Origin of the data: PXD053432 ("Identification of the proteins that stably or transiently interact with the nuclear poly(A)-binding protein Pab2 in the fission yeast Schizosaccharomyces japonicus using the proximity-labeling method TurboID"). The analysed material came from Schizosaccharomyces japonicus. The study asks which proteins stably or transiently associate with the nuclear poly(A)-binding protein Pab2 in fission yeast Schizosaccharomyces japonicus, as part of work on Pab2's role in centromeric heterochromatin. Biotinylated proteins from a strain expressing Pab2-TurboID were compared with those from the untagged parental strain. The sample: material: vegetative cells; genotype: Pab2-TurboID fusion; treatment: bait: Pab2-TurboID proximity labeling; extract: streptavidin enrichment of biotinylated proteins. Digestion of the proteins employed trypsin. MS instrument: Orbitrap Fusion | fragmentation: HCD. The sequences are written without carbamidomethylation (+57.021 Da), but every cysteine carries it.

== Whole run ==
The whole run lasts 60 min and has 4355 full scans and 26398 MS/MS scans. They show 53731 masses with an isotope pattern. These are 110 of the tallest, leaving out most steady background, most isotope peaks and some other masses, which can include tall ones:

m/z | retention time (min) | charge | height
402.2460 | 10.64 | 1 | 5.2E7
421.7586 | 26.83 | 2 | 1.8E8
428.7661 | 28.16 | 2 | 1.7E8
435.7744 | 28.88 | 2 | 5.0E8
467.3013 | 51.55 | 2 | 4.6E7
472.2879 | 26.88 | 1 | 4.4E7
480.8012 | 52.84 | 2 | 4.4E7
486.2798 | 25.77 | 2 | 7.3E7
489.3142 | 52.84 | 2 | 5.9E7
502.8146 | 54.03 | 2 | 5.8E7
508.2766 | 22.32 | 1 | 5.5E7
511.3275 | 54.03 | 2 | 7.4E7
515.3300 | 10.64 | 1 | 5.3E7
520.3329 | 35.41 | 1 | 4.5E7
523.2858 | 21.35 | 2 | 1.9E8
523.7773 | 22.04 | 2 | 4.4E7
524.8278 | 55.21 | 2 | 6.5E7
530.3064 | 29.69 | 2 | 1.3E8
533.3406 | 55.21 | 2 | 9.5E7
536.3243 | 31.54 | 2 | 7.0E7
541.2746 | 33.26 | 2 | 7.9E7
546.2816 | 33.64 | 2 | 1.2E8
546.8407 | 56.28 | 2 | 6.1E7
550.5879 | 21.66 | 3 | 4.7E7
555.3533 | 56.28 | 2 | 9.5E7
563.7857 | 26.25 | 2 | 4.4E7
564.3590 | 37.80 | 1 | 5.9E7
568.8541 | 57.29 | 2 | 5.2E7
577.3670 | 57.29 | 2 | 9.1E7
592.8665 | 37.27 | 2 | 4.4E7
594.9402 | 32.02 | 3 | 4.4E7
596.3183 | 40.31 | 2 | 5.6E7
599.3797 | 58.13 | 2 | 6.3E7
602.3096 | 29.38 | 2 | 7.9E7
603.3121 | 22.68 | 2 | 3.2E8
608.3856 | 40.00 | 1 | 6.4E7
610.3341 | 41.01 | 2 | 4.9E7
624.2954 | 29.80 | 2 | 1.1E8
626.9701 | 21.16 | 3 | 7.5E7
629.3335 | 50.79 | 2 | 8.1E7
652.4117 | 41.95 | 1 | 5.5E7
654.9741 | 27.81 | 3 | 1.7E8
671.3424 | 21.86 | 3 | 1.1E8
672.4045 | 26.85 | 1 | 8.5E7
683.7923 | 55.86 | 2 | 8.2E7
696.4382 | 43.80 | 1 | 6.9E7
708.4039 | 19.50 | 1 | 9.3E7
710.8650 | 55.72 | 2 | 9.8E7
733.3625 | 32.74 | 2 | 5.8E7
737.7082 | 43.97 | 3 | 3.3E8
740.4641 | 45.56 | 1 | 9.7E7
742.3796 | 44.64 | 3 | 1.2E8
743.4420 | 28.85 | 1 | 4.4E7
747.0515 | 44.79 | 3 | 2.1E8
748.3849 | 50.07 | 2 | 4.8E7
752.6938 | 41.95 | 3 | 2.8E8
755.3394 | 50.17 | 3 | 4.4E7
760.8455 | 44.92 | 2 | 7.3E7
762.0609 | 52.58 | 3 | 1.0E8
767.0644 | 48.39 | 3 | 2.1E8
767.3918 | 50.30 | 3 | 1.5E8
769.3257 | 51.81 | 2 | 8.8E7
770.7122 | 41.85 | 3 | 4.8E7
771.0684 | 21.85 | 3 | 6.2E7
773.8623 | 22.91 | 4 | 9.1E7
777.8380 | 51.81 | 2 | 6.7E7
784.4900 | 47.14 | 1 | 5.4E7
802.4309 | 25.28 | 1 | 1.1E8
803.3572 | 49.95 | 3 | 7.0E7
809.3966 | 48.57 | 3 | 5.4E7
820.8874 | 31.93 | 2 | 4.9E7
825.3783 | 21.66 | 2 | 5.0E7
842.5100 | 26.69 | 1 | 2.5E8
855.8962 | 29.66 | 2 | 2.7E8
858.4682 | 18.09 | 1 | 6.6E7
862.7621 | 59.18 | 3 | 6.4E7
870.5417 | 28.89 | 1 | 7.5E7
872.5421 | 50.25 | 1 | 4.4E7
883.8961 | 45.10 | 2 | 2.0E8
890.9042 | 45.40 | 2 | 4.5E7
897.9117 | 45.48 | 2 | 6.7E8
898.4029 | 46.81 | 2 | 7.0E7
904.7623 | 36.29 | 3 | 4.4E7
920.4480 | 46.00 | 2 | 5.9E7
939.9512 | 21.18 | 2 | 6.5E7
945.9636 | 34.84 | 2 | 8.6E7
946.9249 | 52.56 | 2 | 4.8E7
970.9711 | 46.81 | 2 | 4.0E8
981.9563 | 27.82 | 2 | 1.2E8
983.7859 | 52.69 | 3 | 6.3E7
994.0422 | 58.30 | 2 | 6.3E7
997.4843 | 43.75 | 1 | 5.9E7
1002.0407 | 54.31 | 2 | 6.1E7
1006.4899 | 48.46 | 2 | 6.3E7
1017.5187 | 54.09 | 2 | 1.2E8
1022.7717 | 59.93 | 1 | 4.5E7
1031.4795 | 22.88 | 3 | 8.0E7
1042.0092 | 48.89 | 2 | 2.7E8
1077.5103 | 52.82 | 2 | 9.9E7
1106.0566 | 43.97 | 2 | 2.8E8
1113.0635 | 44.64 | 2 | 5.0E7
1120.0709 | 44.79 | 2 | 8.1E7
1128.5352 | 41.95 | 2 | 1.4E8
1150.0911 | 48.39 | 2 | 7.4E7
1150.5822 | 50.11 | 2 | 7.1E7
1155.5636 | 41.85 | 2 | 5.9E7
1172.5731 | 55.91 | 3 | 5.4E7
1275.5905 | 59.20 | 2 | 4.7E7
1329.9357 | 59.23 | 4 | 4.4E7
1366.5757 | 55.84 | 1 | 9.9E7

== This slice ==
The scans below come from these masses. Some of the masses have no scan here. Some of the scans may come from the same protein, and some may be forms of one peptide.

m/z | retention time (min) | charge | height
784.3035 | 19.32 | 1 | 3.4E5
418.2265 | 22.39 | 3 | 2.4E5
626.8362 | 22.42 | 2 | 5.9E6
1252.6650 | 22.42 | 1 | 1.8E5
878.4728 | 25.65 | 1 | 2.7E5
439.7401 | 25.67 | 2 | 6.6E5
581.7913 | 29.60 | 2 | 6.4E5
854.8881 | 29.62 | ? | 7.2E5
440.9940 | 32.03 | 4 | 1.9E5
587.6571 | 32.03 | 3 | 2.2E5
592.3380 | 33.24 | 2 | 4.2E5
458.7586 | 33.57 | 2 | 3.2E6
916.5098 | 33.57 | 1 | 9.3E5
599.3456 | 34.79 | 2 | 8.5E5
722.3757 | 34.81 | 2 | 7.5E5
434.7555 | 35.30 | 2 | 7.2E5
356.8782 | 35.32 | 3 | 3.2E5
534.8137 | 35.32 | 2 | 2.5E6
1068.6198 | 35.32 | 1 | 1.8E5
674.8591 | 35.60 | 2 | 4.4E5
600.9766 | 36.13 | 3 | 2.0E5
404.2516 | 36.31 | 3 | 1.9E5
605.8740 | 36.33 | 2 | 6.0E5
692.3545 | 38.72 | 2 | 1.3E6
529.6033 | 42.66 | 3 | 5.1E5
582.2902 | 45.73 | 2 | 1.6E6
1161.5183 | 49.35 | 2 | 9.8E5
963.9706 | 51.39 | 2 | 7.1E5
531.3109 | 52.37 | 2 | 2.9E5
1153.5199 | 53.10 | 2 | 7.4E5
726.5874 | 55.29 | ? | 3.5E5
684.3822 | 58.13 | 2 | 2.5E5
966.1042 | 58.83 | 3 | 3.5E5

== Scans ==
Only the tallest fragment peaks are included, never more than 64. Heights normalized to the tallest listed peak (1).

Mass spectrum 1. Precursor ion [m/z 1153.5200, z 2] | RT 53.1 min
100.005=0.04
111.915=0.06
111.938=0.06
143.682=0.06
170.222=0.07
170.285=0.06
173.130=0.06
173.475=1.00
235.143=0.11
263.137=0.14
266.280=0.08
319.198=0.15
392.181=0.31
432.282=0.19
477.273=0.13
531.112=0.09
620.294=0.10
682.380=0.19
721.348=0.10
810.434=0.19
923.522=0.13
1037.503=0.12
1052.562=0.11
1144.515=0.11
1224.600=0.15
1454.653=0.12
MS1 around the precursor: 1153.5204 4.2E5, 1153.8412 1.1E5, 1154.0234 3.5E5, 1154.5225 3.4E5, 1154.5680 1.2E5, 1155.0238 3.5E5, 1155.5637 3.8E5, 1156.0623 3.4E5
Annotation:
  319.198 y3
  432.282 y4
  682.380 y6
  810.434 y7
  923.522 y8
  1052.562 y9
  1224.600 y11
  1454.653 y13
  263.137 b2
  392.181 b3
  620.294 b5
  721.348 b6
  235.143 a2
  1144.515 prec-H2O^2
Putative peptide: VYELDTMDDGDEIQSYLATK, probability 0.99
Source protein: Glutaredoxin Grx1 (grx1, B6K099)

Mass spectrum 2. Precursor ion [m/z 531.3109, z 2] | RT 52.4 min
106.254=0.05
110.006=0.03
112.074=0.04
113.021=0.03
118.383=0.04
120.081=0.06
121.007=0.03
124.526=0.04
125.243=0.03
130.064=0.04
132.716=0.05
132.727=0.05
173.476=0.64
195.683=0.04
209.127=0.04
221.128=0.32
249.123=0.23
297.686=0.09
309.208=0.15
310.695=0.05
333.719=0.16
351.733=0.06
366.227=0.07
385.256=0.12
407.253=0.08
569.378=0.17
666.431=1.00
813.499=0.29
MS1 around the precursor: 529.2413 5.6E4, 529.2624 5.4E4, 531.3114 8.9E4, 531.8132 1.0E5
Annotation:
  385.256 y3
  569.378 y5
  666.431 y6
  333.719 y6^2
  813.499 y7
  407.253 y7^2
  249.123 b2
  221.128 a2
  120.081 immonium F
Putative peptide: TFFPAIPLR, probability 0.99
Source protein: GTPase Grn1 (grn1, B6K5M8)

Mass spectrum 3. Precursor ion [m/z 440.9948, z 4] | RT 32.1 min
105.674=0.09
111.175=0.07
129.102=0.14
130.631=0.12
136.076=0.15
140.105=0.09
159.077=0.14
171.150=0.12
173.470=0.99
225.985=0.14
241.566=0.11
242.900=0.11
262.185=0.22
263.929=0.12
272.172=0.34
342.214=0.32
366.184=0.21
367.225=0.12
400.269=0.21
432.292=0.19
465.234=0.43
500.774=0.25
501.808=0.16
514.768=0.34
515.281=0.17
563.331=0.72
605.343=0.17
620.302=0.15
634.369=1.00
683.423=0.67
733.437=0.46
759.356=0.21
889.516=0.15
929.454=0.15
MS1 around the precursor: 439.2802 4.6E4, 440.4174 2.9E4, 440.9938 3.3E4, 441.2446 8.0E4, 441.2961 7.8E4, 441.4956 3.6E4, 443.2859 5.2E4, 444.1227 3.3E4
Annotation:
  272.172 y2
  400.269 y3
  563.331 y4
  634.369 y5
  733.437 y6
  367.225 y6^2
  501.808 y9^2
  759.356 b7
  929.454 b9
  465.234 b9^2
  514.768 b10^2
  159.077 a2
  136.076 immonium Y
Putative peptide: DAQHHGILGVVAYKPR, probability 0.99
Source protein: Eukaryotic translation initiation factor 3 subunit D (moe1, B6K316)

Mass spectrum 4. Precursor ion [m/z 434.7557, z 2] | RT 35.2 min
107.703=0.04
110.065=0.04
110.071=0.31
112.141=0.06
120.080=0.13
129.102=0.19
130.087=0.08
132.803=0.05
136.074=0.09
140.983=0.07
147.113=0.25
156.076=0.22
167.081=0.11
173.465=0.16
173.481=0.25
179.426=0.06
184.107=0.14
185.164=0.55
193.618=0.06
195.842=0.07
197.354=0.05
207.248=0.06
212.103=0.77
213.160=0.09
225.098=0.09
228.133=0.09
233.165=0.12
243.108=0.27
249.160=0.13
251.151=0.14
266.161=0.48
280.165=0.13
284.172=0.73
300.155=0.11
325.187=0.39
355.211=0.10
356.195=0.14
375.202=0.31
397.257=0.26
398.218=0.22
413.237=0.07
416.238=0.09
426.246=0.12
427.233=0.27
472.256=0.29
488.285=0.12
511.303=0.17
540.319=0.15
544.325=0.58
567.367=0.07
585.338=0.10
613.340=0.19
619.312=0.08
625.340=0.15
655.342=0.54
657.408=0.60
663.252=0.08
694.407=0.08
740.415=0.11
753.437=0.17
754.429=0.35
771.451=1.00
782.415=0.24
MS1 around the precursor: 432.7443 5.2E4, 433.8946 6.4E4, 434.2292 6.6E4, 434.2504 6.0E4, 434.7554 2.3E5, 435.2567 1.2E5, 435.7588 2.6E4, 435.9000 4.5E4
Annotation:
  147.113 y1
  284.172 y2
  397.257 y3
  544.325 y4
  657.408 y5
  771.451 y6
  212.103 b2
  325.187 b3
  472.256 b4
  585.338 b5
  129.102 y1-H2O
  130.087 y1-NH3
  266.161 y2-H2O
  754.429 y6-NH3
  184.107 a2
  426.246 prec-NH3^2
  228.133 int. NI
  251.151 int. IH
  375.202 int. NIF
  398.218 int. FIH
  488.285 int. NIFI
  511.303 int. IFIH
  110.071 immonium H
  120.080 immonium F
Putative peptide: PNIFIHK, probability 0.99
Source protein: Glutaredoxin Grx1 (grx1, B6K099)

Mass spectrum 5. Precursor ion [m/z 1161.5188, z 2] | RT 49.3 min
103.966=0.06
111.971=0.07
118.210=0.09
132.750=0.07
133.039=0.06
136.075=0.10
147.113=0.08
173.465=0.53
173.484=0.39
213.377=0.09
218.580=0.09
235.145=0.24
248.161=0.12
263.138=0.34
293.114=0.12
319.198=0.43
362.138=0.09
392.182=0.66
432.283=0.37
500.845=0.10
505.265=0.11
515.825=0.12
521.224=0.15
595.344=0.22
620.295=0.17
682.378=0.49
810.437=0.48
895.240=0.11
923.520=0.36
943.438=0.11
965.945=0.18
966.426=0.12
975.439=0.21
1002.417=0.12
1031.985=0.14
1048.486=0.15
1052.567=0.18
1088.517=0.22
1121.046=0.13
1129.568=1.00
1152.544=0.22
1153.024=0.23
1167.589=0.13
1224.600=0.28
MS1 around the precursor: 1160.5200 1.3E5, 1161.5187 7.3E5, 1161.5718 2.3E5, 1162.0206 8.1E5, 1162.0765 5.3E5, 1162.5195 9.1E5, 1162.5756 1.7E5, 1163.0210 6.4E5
Against scan 1, the neutral mass is about 16.00 Da heavier. Recurring here: scan 1's b5, y3, y4, y6, y7, y8, y9 and y11.
Annotation:
  147.113 y1
  248.161 y2
  319.198 y3
  432.283 y4
  595.344 y5
  682.378 y6
  810.437 y7
  923.520 y8
  1052.567 y9
  1167.589 y10
  1224.600 y11
  263.138 b2
  392.182 b3
  505.265 b4
  620.295 b5
  235.145 a2
  293.114 int. YE
  521.224 int. YELD
  136.075 immonium Y
Putative peptide: VYELDTM(+15.99)DDGDEIQSYLATK, probability 0.99
Source protein: Glutaredoxin Grx1 (grx1, B6K099)

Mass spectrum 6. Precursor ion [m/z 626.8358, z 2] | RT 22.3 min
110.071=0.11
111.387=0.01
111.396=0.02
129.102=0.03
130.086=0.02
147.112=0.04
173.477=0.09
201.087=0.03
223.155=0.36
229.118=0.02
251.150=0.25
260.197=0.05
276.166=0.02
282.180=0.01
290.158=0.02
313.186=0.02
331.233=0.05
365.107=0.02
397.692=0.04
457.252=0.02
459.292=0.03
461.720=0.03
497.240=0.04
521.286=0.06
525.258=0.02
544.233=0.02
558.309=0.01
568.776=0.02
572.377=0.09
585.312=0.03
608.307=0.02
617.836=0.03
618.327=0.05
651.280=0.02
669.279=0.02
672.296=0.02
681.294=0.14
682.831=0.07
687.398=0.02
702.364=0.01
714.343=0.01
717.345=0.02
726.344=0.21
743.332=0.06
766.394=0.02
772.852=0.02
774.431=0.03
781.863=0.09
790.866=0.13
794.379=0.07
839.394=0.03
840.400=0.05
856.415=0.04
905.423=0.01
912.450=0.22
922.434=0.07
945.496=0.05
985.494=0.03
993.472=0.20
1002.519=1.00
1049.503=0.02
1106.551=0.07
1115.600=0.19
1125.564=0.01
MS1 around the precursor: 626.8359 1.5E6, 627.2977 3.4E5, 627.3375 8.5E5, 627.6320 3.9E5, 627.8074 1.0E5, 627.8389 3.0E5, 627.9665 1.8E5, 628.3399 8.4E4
Annotation:
  147.112 y1
  260.197 y2
  331.233 y3
  459.292 y4
  572.377 y5
  687.398 y6
  774.431 y7
  945.496 y9
  1002.519 y10
  1115.600 y11
  558.309 y11^2
  251.150 b2
  681.294 b7
  794.379 b8
  397.692 b8^2
  922.434 b9
  461.720 b9^2
  993.472 b10
  497.240 b10^2
  1106.551 b11
  129.102 y1-H2O
  130.086 y1-NH3
  985.494 y10-NH3
  290.158 b3-H2O
  223.155 a2
  617.836 prec-H2O^2
  618.327 prec-NH3^2
  229.118 int. DL
  313.186 int. LQA
  110.071 immonium H
Putative peptide: HIGGNSDLQAIK, probability 0.99
Source protein: Glutaredoxin Grx1 (grx1, B6K099)

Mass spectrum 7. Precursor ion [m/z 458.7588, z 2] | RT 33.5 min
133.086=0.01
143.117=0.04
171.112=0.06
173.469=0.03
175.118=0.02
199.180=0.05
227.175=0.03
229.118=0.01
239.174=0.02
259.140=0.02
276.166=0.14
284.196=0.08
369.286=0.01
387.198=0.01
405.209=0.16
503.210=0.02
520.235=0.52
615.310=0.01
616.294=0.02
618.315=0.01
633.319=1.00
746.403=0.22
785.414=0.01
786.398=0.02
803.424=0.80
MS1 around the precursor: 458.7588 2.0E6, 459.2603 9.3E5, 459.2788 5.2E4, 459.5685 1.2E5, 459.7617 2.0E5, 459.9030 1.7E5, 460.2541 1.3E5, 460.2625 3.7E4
Annotation:
  175.118 y1
  276.166 y2
  405.209 y3
  520.235 y4
  633.319 y5
  746.403 y6
  803.424 y7
  171.112 b2
  284.196 b3
  259.140 y2-NH3
  387.198 y3-H2O
  503.210 y4-NH3
  615.310 y5-H2O
  616.294 y5-NH3
  785.414 y7-H2O
  786.398 y7-NH3
  143.117 a2
  199.180 int. IL-CO
  227.175 int. IL
  229.118 int. LD
Putative peptide: LGILDETR, probability 0.99
Source protein: 40S ribosomal protein S9 (rps9a, B6K6K7)

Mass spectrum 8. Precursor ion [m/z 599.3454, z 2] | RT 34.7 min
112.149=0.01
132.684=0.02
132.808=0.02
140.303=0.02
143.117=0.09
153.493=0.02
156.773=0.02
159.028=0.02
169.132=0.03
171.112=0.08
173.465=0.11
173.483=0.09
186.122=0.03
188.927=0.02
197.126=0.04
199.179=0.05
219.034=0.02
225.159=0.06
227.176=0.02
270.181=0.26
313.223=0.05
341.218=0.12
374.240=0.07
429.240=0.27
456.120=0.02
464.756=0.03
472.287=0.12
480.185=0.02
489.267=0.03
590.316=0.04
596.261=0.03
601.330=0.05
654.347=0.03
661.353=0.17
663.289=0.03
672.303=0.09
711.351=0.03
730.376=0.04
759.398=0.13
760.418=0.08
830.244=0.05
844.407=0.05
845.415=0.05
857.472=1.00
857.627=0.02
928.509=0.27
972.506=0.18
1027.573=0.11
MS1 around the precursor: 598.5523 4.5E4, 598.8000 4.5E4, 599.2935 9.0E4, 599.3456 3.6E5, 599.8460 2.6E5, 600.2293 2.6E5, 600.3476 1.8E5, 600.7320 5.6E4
Annotation:
  374.240 y4
  489.267 y5
  590.316 y6
  661.353 y7
  760.418 y8
  857.472 y9
  429.240 y9^2
  928.509 y10
  464.756 y10^2
  1027.573 y11
  171.112 b2
  270.181 b3
  341.218 b4
  186.122 y2-H2O
  143.117 a2
  313.223 a4
  169.132 int. PV-CO
  197.126 int. PV
Putative peptide: GIVAPVATDGLGK, probability 0.99
Source protein: Eukaryotic translation initiation factor 3 subunit C (tif303, B6K8A3)

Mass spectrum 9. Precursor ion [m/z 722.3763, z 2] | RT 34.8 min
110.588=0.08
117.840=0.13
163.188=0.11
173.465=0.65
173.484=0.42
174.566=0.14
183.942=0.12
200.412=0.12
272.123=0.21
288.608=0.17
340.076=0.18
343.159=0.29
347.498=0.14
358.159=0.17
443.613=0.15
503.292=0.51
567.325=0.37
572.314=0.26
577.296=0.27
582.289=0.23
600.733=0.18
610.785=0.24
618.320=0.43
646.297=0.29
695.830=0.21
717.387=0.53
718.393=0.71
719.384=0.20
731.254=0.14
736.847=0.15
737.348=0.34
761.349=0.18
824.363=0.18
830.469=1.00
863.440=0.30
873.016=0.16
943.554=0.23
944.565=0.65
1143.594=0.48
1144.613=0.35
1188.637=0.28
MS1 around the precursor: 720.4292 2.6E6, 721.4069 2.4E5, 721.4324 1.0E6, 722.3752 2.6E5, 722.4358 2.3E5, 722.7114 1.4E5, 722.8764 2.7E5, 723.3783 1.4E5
Annotation:
  503.292 y5
  618.320 y6
  717.387 y7
  830.469 y8
  943.554 y9
  272.123 int. VDG
  343.159 int. DGVA
  358.159 int. DEI
Putative peptide: AGQDEIIVDGVATR, probability 0.90
Source protein: Eukaryotic translation initiation factor 3 subunit C (tif303, B6K8A3)

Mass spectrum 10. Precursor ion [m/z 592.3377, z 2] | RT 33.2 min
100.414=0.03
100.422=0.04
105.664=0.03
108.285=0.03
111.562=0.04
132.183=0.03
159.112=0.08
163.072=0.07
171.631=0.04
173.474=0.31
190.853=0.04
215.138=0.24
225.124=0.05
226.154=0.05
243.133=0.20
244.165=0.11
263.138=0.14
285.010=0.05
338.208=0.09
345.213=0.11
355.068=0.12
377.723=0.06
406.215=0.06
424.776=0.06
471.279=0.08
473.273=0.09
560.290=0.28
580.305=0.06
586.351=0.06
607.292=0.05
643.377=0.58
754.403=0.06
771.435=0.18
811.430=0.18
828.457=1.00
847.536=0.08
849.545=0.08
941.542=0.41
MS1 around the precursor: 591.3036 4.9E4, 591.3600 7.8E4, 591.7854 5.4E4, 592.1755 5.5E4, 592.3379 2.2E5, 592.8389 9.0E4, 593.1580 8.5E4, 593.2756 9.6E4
Annotation:
  244.165 y2
  345.213 y3
  473.273 y4
  586.351 y5
  643.377 y6
  771.435 y7
  828.457 y8
  941.542 y9
  471.279 y9^2
  243.133 b2
  226.154 y2-H2O
  754.403 y7-NH3
  811.430 y8-NH3
  406.215 y8-NH3^2
  225.124 b2-H2O
  338.208 b3-H2O
  580.305 b6-H2O
  215.138 a2
Putative peptide: ELLGQGIQTPK, probability 0.99
Source protein: Eukaryotic translation initiation factor 3 subunit C (tif303, B6K8A3)

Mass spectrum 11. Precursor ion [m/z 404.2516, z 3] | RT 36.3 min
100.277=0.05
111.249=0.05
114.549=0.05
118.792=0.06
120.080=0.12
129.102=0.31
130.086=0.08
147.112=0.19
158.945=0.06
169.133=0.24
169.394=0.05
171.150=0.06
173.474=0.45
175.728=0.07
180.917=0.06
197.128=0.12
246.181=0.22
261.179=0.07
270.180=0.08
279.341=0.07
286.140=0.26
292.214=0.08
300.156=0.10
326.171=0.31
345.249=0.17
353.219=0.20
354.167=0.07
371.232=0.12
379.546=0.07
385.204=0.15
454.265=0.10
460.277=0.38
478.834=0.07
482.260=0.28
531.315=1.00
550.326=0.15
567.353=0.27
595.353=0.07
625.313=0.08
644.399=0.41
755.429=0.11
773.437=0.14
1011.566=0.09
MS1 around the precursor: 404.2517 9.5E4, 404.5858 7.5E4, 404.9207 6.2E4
Annotation:
  147.112 y1
  246.181 y2
  345.249 y3
  460.277 y4
  531.315 y5
  644.399 y6
  773.437 y7
  567.353 b5
  129.102 y1-H2O
  130.086 y1-NH3
  755.429 y7-H2O
  550.326 b5-NH3
  169.133 int. PV-CO
  197.128 int. PV
  286.140 int. ADV
  300.156 int. IAD
  326.171 int. PVE
  454.265 int. KPVE
Putative peptide: LKPVEIADVVK, probability 0.99
Source protein: Eukaryotic translation initiation factor 3 subunit C (tif303, B6K8A3)

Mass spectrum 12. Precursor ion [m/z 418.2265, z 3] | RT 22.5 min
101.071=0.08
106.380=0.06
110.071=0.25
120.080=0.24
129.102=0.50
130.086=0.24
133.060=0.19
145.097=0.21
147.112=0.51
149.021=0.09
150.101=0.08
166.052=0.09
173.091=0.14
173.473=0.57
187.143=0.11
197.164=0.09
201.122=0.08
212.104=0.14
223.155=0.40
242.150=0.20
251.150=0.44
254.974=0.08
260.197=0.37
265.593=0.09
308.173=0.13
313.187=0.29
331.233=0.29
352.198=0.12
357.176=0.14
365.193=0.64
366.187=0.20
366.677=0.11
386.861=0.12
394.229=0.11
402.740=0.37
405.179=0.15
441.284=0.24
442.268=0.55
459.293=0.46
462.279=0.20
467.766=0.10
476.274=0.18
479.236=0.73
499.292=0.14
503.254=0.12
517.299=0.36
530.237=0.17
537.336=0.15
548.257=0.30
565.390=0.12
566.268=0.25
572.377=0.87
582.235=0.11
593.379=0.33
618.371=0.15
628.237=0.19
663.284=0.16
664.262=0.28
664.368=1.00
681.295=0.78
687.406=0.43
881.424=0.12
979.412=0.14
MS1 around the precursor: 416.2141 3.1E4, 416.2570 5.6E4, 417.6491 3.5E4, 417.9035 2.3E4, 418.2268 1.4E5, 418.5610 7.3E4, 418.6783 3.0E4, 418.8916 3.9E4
The same neutral mass as scan 6, at another charge and at about the same time. Shared peaks include scan 6's b2, b7, y1, y2, y3, y4, y5 and y6.
Annotation:
  147.112 y1
  260.197 y2
  331.233 y3
  459.293 y4
  572.377 y5
  687.406 y6
  251.150 b2
  308.173 b3
  365.193 b4
  479.236 b5
  566.268 b6
  681.295 b7
  129.102 y1-H2O
  130.086 y1-NH3
  441.284 y4-H2O
  442.268 y4-NH3
  548.257 b6-H2O
  663.284 b7-H2O
  664.262 b7-NH3
  223.155 a2
  242.150 int. LQ
  313.187 int. LQA
  357.176 int. DLQ
  101.071 immonium Q
  110.071 immonium H
Putative peptide: HIGGNSDLQAIK, probability 0.99
Source protein: Glutaredoxin Grx1 (grx1, B6K099)

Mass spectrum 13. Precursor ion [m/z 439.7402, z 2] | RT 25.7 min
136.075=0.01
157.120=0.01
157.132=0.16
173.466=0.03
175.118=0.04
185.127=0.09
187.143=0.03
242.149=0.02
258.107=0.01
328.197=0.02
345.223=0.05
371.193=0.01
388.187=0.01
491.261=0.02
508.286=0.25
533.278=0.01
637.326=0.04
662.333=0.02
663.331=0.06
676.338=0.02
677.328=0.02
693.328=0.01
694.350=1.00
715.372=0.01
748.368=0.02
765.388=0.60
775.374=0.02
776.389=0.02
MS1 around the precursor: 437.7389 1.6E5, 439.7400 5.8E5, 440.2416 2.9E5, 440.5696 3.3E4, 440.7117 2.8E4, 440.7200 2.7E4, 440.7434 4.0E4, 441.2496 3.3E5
Annotation:
  175.118 y1
  345.223 y3
  508.286 y4
  637.326 y5
  694.350 y6
  765.388 y7
  185.127 b2
  242.149 b3
  371.193 b4
  328.197 y3-NH3
  491.261 y4-NH3
  676.338 y6-H2O
  677.328 y6-NH3
  748.368 y7-NH3
  157.132 a2
  258.107 int. AGE
  136.075 immonium Y
Putative peptide: LAGEYGLR, probability 0.99
Source protein: 40S ribosomal protein S9 (rps9a, B6K6K7)

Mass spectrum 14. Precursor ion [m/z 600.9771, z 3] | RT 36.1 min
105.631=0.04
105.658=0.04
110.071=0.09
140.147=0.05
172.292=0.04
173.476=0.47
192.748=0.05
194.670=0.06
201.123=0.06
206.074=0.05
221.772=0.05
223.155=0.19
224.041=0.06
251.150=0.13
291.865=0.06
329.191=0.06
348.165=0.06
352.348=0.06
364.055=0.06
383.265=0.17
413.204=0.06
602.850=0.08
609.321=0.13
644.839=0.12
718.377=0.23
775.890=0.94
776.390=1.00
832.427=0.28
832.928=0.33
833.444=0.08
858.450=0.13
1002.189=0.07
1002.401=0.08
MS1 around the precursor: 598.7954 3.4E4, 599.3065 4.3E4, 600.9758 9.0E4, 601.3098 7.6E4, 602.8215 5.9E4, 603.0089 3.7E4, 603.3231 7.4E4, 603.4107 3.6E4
Annotation:
  329.191 y3
  609.321 y12^2
  644.839 y13^2
  718.377 y14^2
  775.890 y15^2
  832.427 y16^2
  251.150 b2
  348.165 b3-H2O
  776.390 b15-H2O^2
  223.155 a2
  110.071 immonium H
  832.928 y16^2+i
Putative peptide: HIDFALTSPYGGGRPGR, probability 0.90
Source protein: 40S ribosomal protein S9 (rps9a, B6K6K7)

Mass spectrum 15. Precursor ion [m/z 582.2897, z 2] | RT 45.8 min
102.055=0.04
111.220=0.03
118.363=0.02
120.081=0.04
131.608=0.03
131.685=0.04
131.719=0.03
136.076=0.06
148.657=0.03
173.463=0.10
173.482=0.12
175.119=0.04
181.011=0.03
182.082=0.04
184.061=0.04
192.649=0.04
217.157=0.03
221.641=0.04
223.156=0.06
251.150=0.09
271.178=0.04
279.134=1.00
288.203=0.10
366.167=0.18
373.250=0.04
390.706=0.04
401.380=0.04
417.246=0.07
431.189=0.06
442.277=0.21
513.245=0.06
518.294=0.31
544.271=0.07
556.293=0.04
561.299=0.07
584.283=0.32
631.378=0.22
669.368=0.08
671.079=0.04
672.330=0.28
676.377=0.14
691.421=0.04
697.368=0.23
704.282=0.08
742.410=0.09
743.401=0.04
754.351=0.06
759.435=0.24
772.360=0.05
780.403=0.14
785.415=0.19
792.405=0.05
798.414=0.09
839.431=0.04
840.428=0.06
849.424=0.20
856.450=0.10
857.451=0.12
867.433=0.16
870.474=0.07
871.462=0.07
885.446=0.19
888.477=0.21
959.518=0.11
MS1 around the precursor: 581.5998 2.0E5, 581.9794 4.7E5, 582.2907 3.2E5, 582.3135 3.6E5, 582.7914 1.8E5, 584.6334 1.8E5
Annotation:
  182.082 y1
  279.134 y2
  366.167 y3
  251.150 b2
  513.245 b4
  584.283 b5
  697.368 b6
  798.414 b7
  885.446 b8
  780.403 b7-H2O
  390.706 b7-H2O^2
  867.433 b8-H2O
  223.156 a2
  669.368 a6
  857.451 a8
  120.081 immonium F
  136.076 immonium Y
Putative peptide: HIDFALTSPY, probability 0.75; or HIFDALTSPY, probability 0.20
Source protein: 40S ribosomal protein S9 (rps9a, B6K6K7), if the peptide is right

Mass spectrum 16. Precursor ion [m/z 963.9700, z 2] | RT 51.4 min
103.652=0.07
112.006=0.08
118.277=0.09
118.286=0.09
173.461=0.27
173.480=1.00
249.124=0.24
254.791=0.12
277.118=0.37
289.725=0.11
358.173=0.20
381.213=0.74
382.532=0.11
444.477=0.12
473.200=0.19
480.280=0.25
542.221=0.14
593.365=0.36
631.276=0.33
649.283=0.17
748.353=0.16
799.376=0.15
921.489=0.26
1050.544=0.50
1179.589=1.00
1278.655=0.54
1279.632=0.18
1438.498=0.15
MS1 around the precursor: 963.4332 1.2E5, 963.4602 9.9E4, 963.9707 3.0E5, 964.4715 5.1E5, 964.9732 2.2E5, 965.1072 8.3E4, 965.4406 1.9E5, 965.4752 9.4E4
Annotation:
  381.213 y3
  480.280 y4
  593.365 y5
  1050.544 y9
  1179.589 y10
  1278.655 y11
  277.118 b2
  649.283 b6
  748.353 b7
  358.173 b3-H2O
  473.200 b4-H2O
  631.276 b6-H2O
  249.124 a2
Putative peptide: EFVDSAVEENDVLVFSK, probability 0.99
Source protein: Glutaredoxin Grx1 (grx1, B6K099)

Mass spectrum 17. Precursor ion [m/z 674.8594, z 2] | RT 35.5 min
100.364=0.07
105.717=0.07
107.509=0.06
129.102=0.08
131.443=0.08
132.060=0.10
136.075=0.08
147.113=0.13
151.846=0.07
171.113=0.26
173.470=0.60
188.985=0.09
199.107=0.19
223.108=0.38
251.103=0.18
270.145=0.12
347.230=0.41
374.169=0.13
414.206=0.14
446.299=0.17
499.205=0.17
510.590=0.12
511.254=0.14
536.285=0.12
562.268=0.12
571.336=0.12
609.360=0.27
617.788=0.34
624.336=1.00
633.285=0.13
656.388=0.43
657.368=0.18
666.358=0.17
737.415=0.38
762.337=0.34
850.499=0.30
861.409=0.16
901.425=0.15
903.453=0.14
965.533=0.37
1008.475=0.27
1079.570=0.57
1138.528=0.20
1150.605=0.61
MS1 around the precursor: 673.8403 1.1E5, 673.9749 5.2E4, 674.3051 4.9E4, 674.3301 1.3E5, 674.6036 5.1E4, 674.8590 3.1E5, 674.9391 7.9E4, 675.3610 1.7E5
Annotation:
  147.113 y1
  347.230 y3
  446.299 y4
  609.360 y5
  737.415 y6
  850.499 y7
  965.533 y8
  1079.570 y9
  1150.605 y10
  624.336 y11^2
  199.107 b2
  270.145 b3
  499.205 b5
  129.102 y1-H2O
  171.113 a2
  666.358 prec-NH3^2
  511.254 int. PANDI
  136.075 immonium Y
Putative peptide: TPANDIQYVSIK, probability 0.99
Source protein: Eukaryotic translation initiation factor 3 subunit D (moe1, B6K316)

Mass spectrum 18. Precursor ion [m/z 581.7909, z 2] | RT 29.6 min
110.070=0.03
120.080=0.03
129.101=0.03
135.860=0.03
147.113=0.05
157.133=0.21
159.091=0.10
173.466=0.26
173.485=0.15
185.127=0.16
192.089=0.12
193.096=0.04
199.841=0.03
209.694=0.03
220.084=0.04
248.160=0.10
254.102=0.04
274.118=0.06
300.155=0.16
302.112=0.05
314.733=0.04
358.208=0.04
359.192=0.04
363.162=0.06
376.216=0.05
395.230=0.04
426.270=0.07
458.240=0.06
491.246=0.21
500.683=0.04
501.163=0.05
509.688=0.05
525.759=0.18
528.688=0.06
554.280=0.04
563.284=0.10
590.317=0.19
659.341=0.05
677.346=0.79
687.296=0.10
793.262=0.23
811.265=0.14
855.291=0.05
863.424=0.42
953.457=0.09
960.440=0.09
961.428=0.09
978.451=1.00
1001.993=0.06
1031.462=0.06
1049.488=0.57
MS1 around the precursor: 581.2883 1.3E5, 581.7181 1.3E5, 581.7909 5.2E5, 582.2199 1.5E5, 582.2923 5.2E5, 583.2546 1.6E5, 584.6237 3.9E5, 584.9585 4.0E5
Annotation:
  147.113 y1
  248.160 y2
  376.216 y3
  491.246 y4
  590.317 y5
  677.346 y6
  863.424 y7
  978.451 y8
  1049.488 y9
  185.127 b2
  300.155 b3
  129.101 y1-H2O
  358.208 y3-H2O
  359.192 y3-NH3
  659.341 y6-H2O
  960.440 y8-H2O
  961.428 y8-NH3
  157.133 a2
  274.118 int. WS
  302.112 int. DW
  159.091 immonium W
Putative peptide: IADWSVDQTK, probability 0.99
Source protein: Eukaryotic translation initiation factor 3 subunit D (moe1, B6K316)

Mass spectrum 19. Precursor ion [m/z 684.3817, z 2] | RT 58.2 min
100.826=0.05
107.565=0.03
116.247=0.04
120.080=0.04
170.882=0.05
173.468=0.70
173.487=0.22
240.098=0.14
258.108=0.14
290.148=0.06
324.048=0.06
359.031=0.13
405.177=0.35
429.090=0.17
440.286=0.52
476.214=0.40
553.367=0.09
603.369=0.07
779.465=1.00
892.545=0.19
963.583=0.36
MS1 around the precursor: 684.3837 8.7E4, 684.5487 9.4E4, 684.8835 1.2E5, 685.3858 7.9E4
Annotation:
  440.286 y4
  553.367 y5
  779.465 y7
  892.545 y8
  963.583 y9
  258.108 b3
  405.177 b4
  476.214 b5
  240.098 b3-H2O
  120.080 immonium F
Putative peptide: (+42.01)-ASGFALPELPPVK, probability 0.99
Source protein: Eukaryotic translation initiation factor 3 subunit D (moe1, B6K316)

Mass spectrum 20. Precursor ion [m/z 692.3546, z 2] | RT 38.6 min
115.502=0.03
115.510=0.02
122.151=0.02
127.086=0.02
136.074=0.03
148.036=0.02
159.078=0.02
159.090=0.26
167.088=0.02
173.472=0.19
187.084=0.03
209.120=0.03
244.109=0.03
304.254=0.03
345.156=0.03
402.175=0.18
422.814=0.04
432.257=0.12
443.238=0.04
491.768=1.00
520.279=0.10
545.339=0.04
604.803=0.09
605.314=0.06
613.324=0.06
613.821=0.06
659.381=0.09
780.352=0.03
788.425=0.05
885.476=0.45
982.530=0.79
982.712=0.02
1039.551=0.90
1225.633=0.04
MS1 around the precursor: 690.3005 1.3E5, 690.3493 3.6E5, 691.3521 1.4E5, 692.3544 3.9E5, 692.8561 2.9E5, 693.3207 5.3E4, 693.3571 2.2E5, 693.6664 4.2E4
Annotation:
  432.257 y4
  545.339 y5
  659.381 y6
  788.425 y7
  885.476 y8
  443.238 y8^2
  982.530 y9
  491.768 y9^2
  1039.551 y10
  520.279 y10^2
  1225.633 y11
  613.324 y11^2
  159.078 b2
  345.156 b3
  402.175 b4
  604.803 y11-NH3^2
  244.109 int. WG
  159.090 immonium W
  613.821 y11^2+i
Putative peptide: SAWGPPENISVAR, probability 0.99
Source protein: Eukaryotic translation initiation factor 3 subunit D (moe1, B6K316)

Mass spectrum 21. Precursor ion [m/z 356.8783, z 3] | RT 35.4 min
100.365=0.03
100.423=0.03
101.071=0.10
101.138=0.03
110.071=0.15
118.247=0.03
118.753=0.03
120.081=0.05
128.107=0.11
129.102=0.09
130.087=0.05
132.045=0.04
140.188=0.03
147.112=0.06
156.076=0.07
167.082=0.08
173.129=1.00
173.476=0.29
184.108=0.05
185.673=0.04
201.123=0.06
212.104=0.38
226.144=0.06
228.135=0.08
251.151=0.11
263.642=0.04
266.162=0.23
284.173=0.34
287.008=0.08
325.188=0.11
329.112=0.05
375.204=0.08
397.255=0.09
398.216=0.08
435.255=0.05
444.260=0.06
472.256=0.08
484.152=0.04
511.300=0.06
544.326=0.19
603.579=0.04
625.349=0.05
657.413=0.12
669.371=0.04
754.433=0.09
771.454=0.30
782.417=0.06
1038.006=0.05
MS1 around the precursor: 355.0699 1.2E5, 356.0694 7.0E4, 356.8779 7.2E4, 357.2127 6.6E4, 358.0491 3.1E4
Compared with scan 4, this peptide measures about 200.12 Da heavier. The two peak together, so the shorter may have broken off the longer in the ion source. The peaks in common include that scan's y1, y2, y3, y4, y5 and y6.
Annotation:
  147.112 y1
  284.173 y2
  397.255 y3
  544.326 y4
  657.413 y5
  771.454 y6
  201.123 b2
  129.102 y1-H2O
  130.087 y1-NH3
  266.162 y2-H2O
  754.433 y6-NH3
  173.129 a2
  184.108 int. PN-CO
  212.104 int. PN
  228.135 int. NI
  251.151 int. IH
  325.188 int. PNI
  375.204 int. NIF
  398.216 int. FIH
  472.256 int. PNIF
  110.071 immonium H
  120.081 immonium F
Putative peptide: TVPNIFIHK, probability 0.99
Source protein: Glutaredoxin Grx1 (grx1, B6K099)

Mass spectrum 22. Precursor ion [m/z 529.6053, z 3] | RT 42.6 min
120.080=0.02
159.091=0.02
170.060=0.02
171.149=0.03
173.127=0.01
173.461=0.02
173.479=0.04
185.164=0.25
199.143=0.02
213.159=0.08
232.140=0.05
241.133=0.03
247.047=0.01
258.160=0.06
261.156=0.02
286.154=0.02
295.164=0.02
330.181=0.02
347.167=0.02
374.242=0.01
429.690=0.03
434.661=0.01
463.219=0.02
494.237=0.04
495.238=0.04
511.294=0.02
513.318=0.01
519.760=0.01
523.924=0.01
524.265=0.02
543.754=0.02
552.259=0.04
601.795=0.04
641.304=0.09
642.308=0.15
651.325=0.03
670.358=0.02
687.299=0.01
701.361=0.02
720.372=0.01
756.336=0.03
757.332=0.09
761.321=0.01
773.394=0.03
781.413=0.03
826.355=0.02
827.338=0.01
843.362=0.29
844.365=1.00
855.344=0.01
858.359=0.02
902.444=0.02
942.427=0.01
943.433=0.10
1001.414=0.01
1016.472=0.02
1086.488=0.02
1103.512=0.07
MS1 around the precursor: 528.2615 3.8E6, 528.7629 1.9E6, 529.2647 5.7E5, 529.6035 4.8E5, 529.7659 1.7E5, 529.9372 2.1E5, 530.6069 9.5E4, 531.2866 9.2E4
Annotation:
  261.156 y2
  374.242 y3
  511.294 y4
  773.394 y6
  902.444 y7
  1016.472 y8
  1103.512 y9
  552.259 y9^2
  601.795 y10^2
  651.325 y11^2
  286.154 b2
  1086.488 y9-NH3
  543.754 y9-NH3^2
  258.160 a2
  523.924 prec-NH3^3
  120.080 immonium F
  159.091 immonium W
Putative peptide: WVVVSNEFDHLNK, probability 0.99
Source protein: Eukaryotic translation initiation factor 3 subunit C (tif303, B6K8A3)
Apparently also in the isolation window: LVSDFFDGR, 2+, precursor 528.26. Ions: b2 213.159, y2 232.140, y3 347.167, y4 494.237, y5 641.304, y6 756.336, y7 843.362, y8 942.427

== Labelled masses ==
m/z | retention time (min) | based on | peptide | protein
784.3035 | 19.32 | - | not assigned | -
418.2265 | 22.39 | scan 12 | HIGGNSDLQAIK | grx1
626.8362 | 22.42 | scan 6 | HIGGNSDLQAIK | grx1
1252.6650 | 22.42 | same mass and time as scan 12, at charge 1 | HIGGNSDLQAIK | grx1
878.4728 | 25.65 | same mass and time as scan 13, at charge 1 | LAGEYGLR | rps9a
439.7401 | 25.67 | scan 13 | LAGEYGLR | rps9a
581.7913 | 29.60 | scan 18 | IADWSVDQTK | moe1
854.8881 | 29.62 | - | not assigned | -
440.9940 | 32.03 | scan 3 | DAQHHGILGVVAYKPR | moe1
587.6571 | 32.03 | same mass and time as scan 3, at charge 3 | DAQHHGILGVVAYKPR | moe1
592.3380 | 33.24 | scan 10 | ELLGQGIQTPK | tif303
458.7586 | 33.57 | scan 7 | LGILDETR | rps9a
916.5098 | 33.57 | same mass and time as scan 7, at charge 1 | LGILDETR | rps9a
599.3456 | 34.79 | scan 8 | GIVAPVATDGLGK | tif303
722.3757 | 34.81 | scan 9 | AGQDEIIVDGVATR | tif303
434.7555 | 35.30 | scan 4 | PNIFIHK | grx1
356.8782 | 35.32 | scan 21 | TVPNIFIHK | grx1
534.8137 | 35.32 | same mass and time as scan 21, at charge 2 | TVPNIFIHK | grx1
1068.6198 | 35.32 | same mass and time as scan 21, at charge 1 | TVPNIFIHK | grx1
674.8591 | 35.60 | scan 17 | TPANDIQYVSIK | moe1
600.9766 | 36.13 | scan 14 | HIDFALTSPYGGGRPGR | rps9a
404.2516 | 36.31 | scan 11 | LKPVEIADVVK | tif303
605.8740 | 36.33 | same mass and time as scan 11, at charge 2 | LKPVEIADVVK | tif303
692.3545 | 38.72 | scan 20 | SAWGPPENISVAR | moe1
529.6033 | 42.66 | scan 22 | WVVVSNEFDHLNK | tif303
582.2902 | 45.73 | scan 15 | HIDFALTSPY (uncertain) | rps9a, if the peptide is right
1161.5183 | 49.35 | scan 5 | VYELDTM(+15.99)DDGDEIQSYLATK | grx1
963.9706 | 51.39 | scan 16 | EFVDSAVEENDVLVFSK | grx1
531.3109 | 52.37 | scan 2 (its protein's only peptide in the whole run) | TFFPAIPLR | grn1 (rests on one peptide)
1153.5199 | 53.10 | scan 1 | VYELDTMDDGDEIQSYLATK | grx1
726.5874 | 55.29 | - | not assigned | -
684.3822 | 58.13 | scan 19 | (+42.01)-ASGFALPELPPVK | moe1
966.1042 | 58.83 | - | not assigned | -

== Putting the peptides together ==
- Scans 1, 4, 5, 6, 12, 16 and 21: 5 peptides of Glutaredoxin Grx1 (grx1, B6K099). These scans cover residues 6-22, 44-63, 68-76 and 78-89 of its 99 residues.
- Scans 3, 17, 18, 19 and 20: 5 peptides of Eukaryotic translation initiation factor 3 subunit D (moe1, B6K316). These scans cover residues 2-27, 44-53, 405-416 and 484-499 of its 565 residues.
- Scans 7, 13 and 14: 3 peptides of 40S ribosomal protein S9 (rps9a, B6K6K7). These scans cover residues 30-37, 83-90 and 155-171 of its 190 residues. Scan 15 may belong here too.
- Scans 8, 9, 10, 11 and 22: 5 peptides of Eukaryotic translation initiation factor 3 subunit C (tif303, B6K8A3). These scans cover residues 184-196, 270-280, 286-312 and 637-647 of its 907 residues.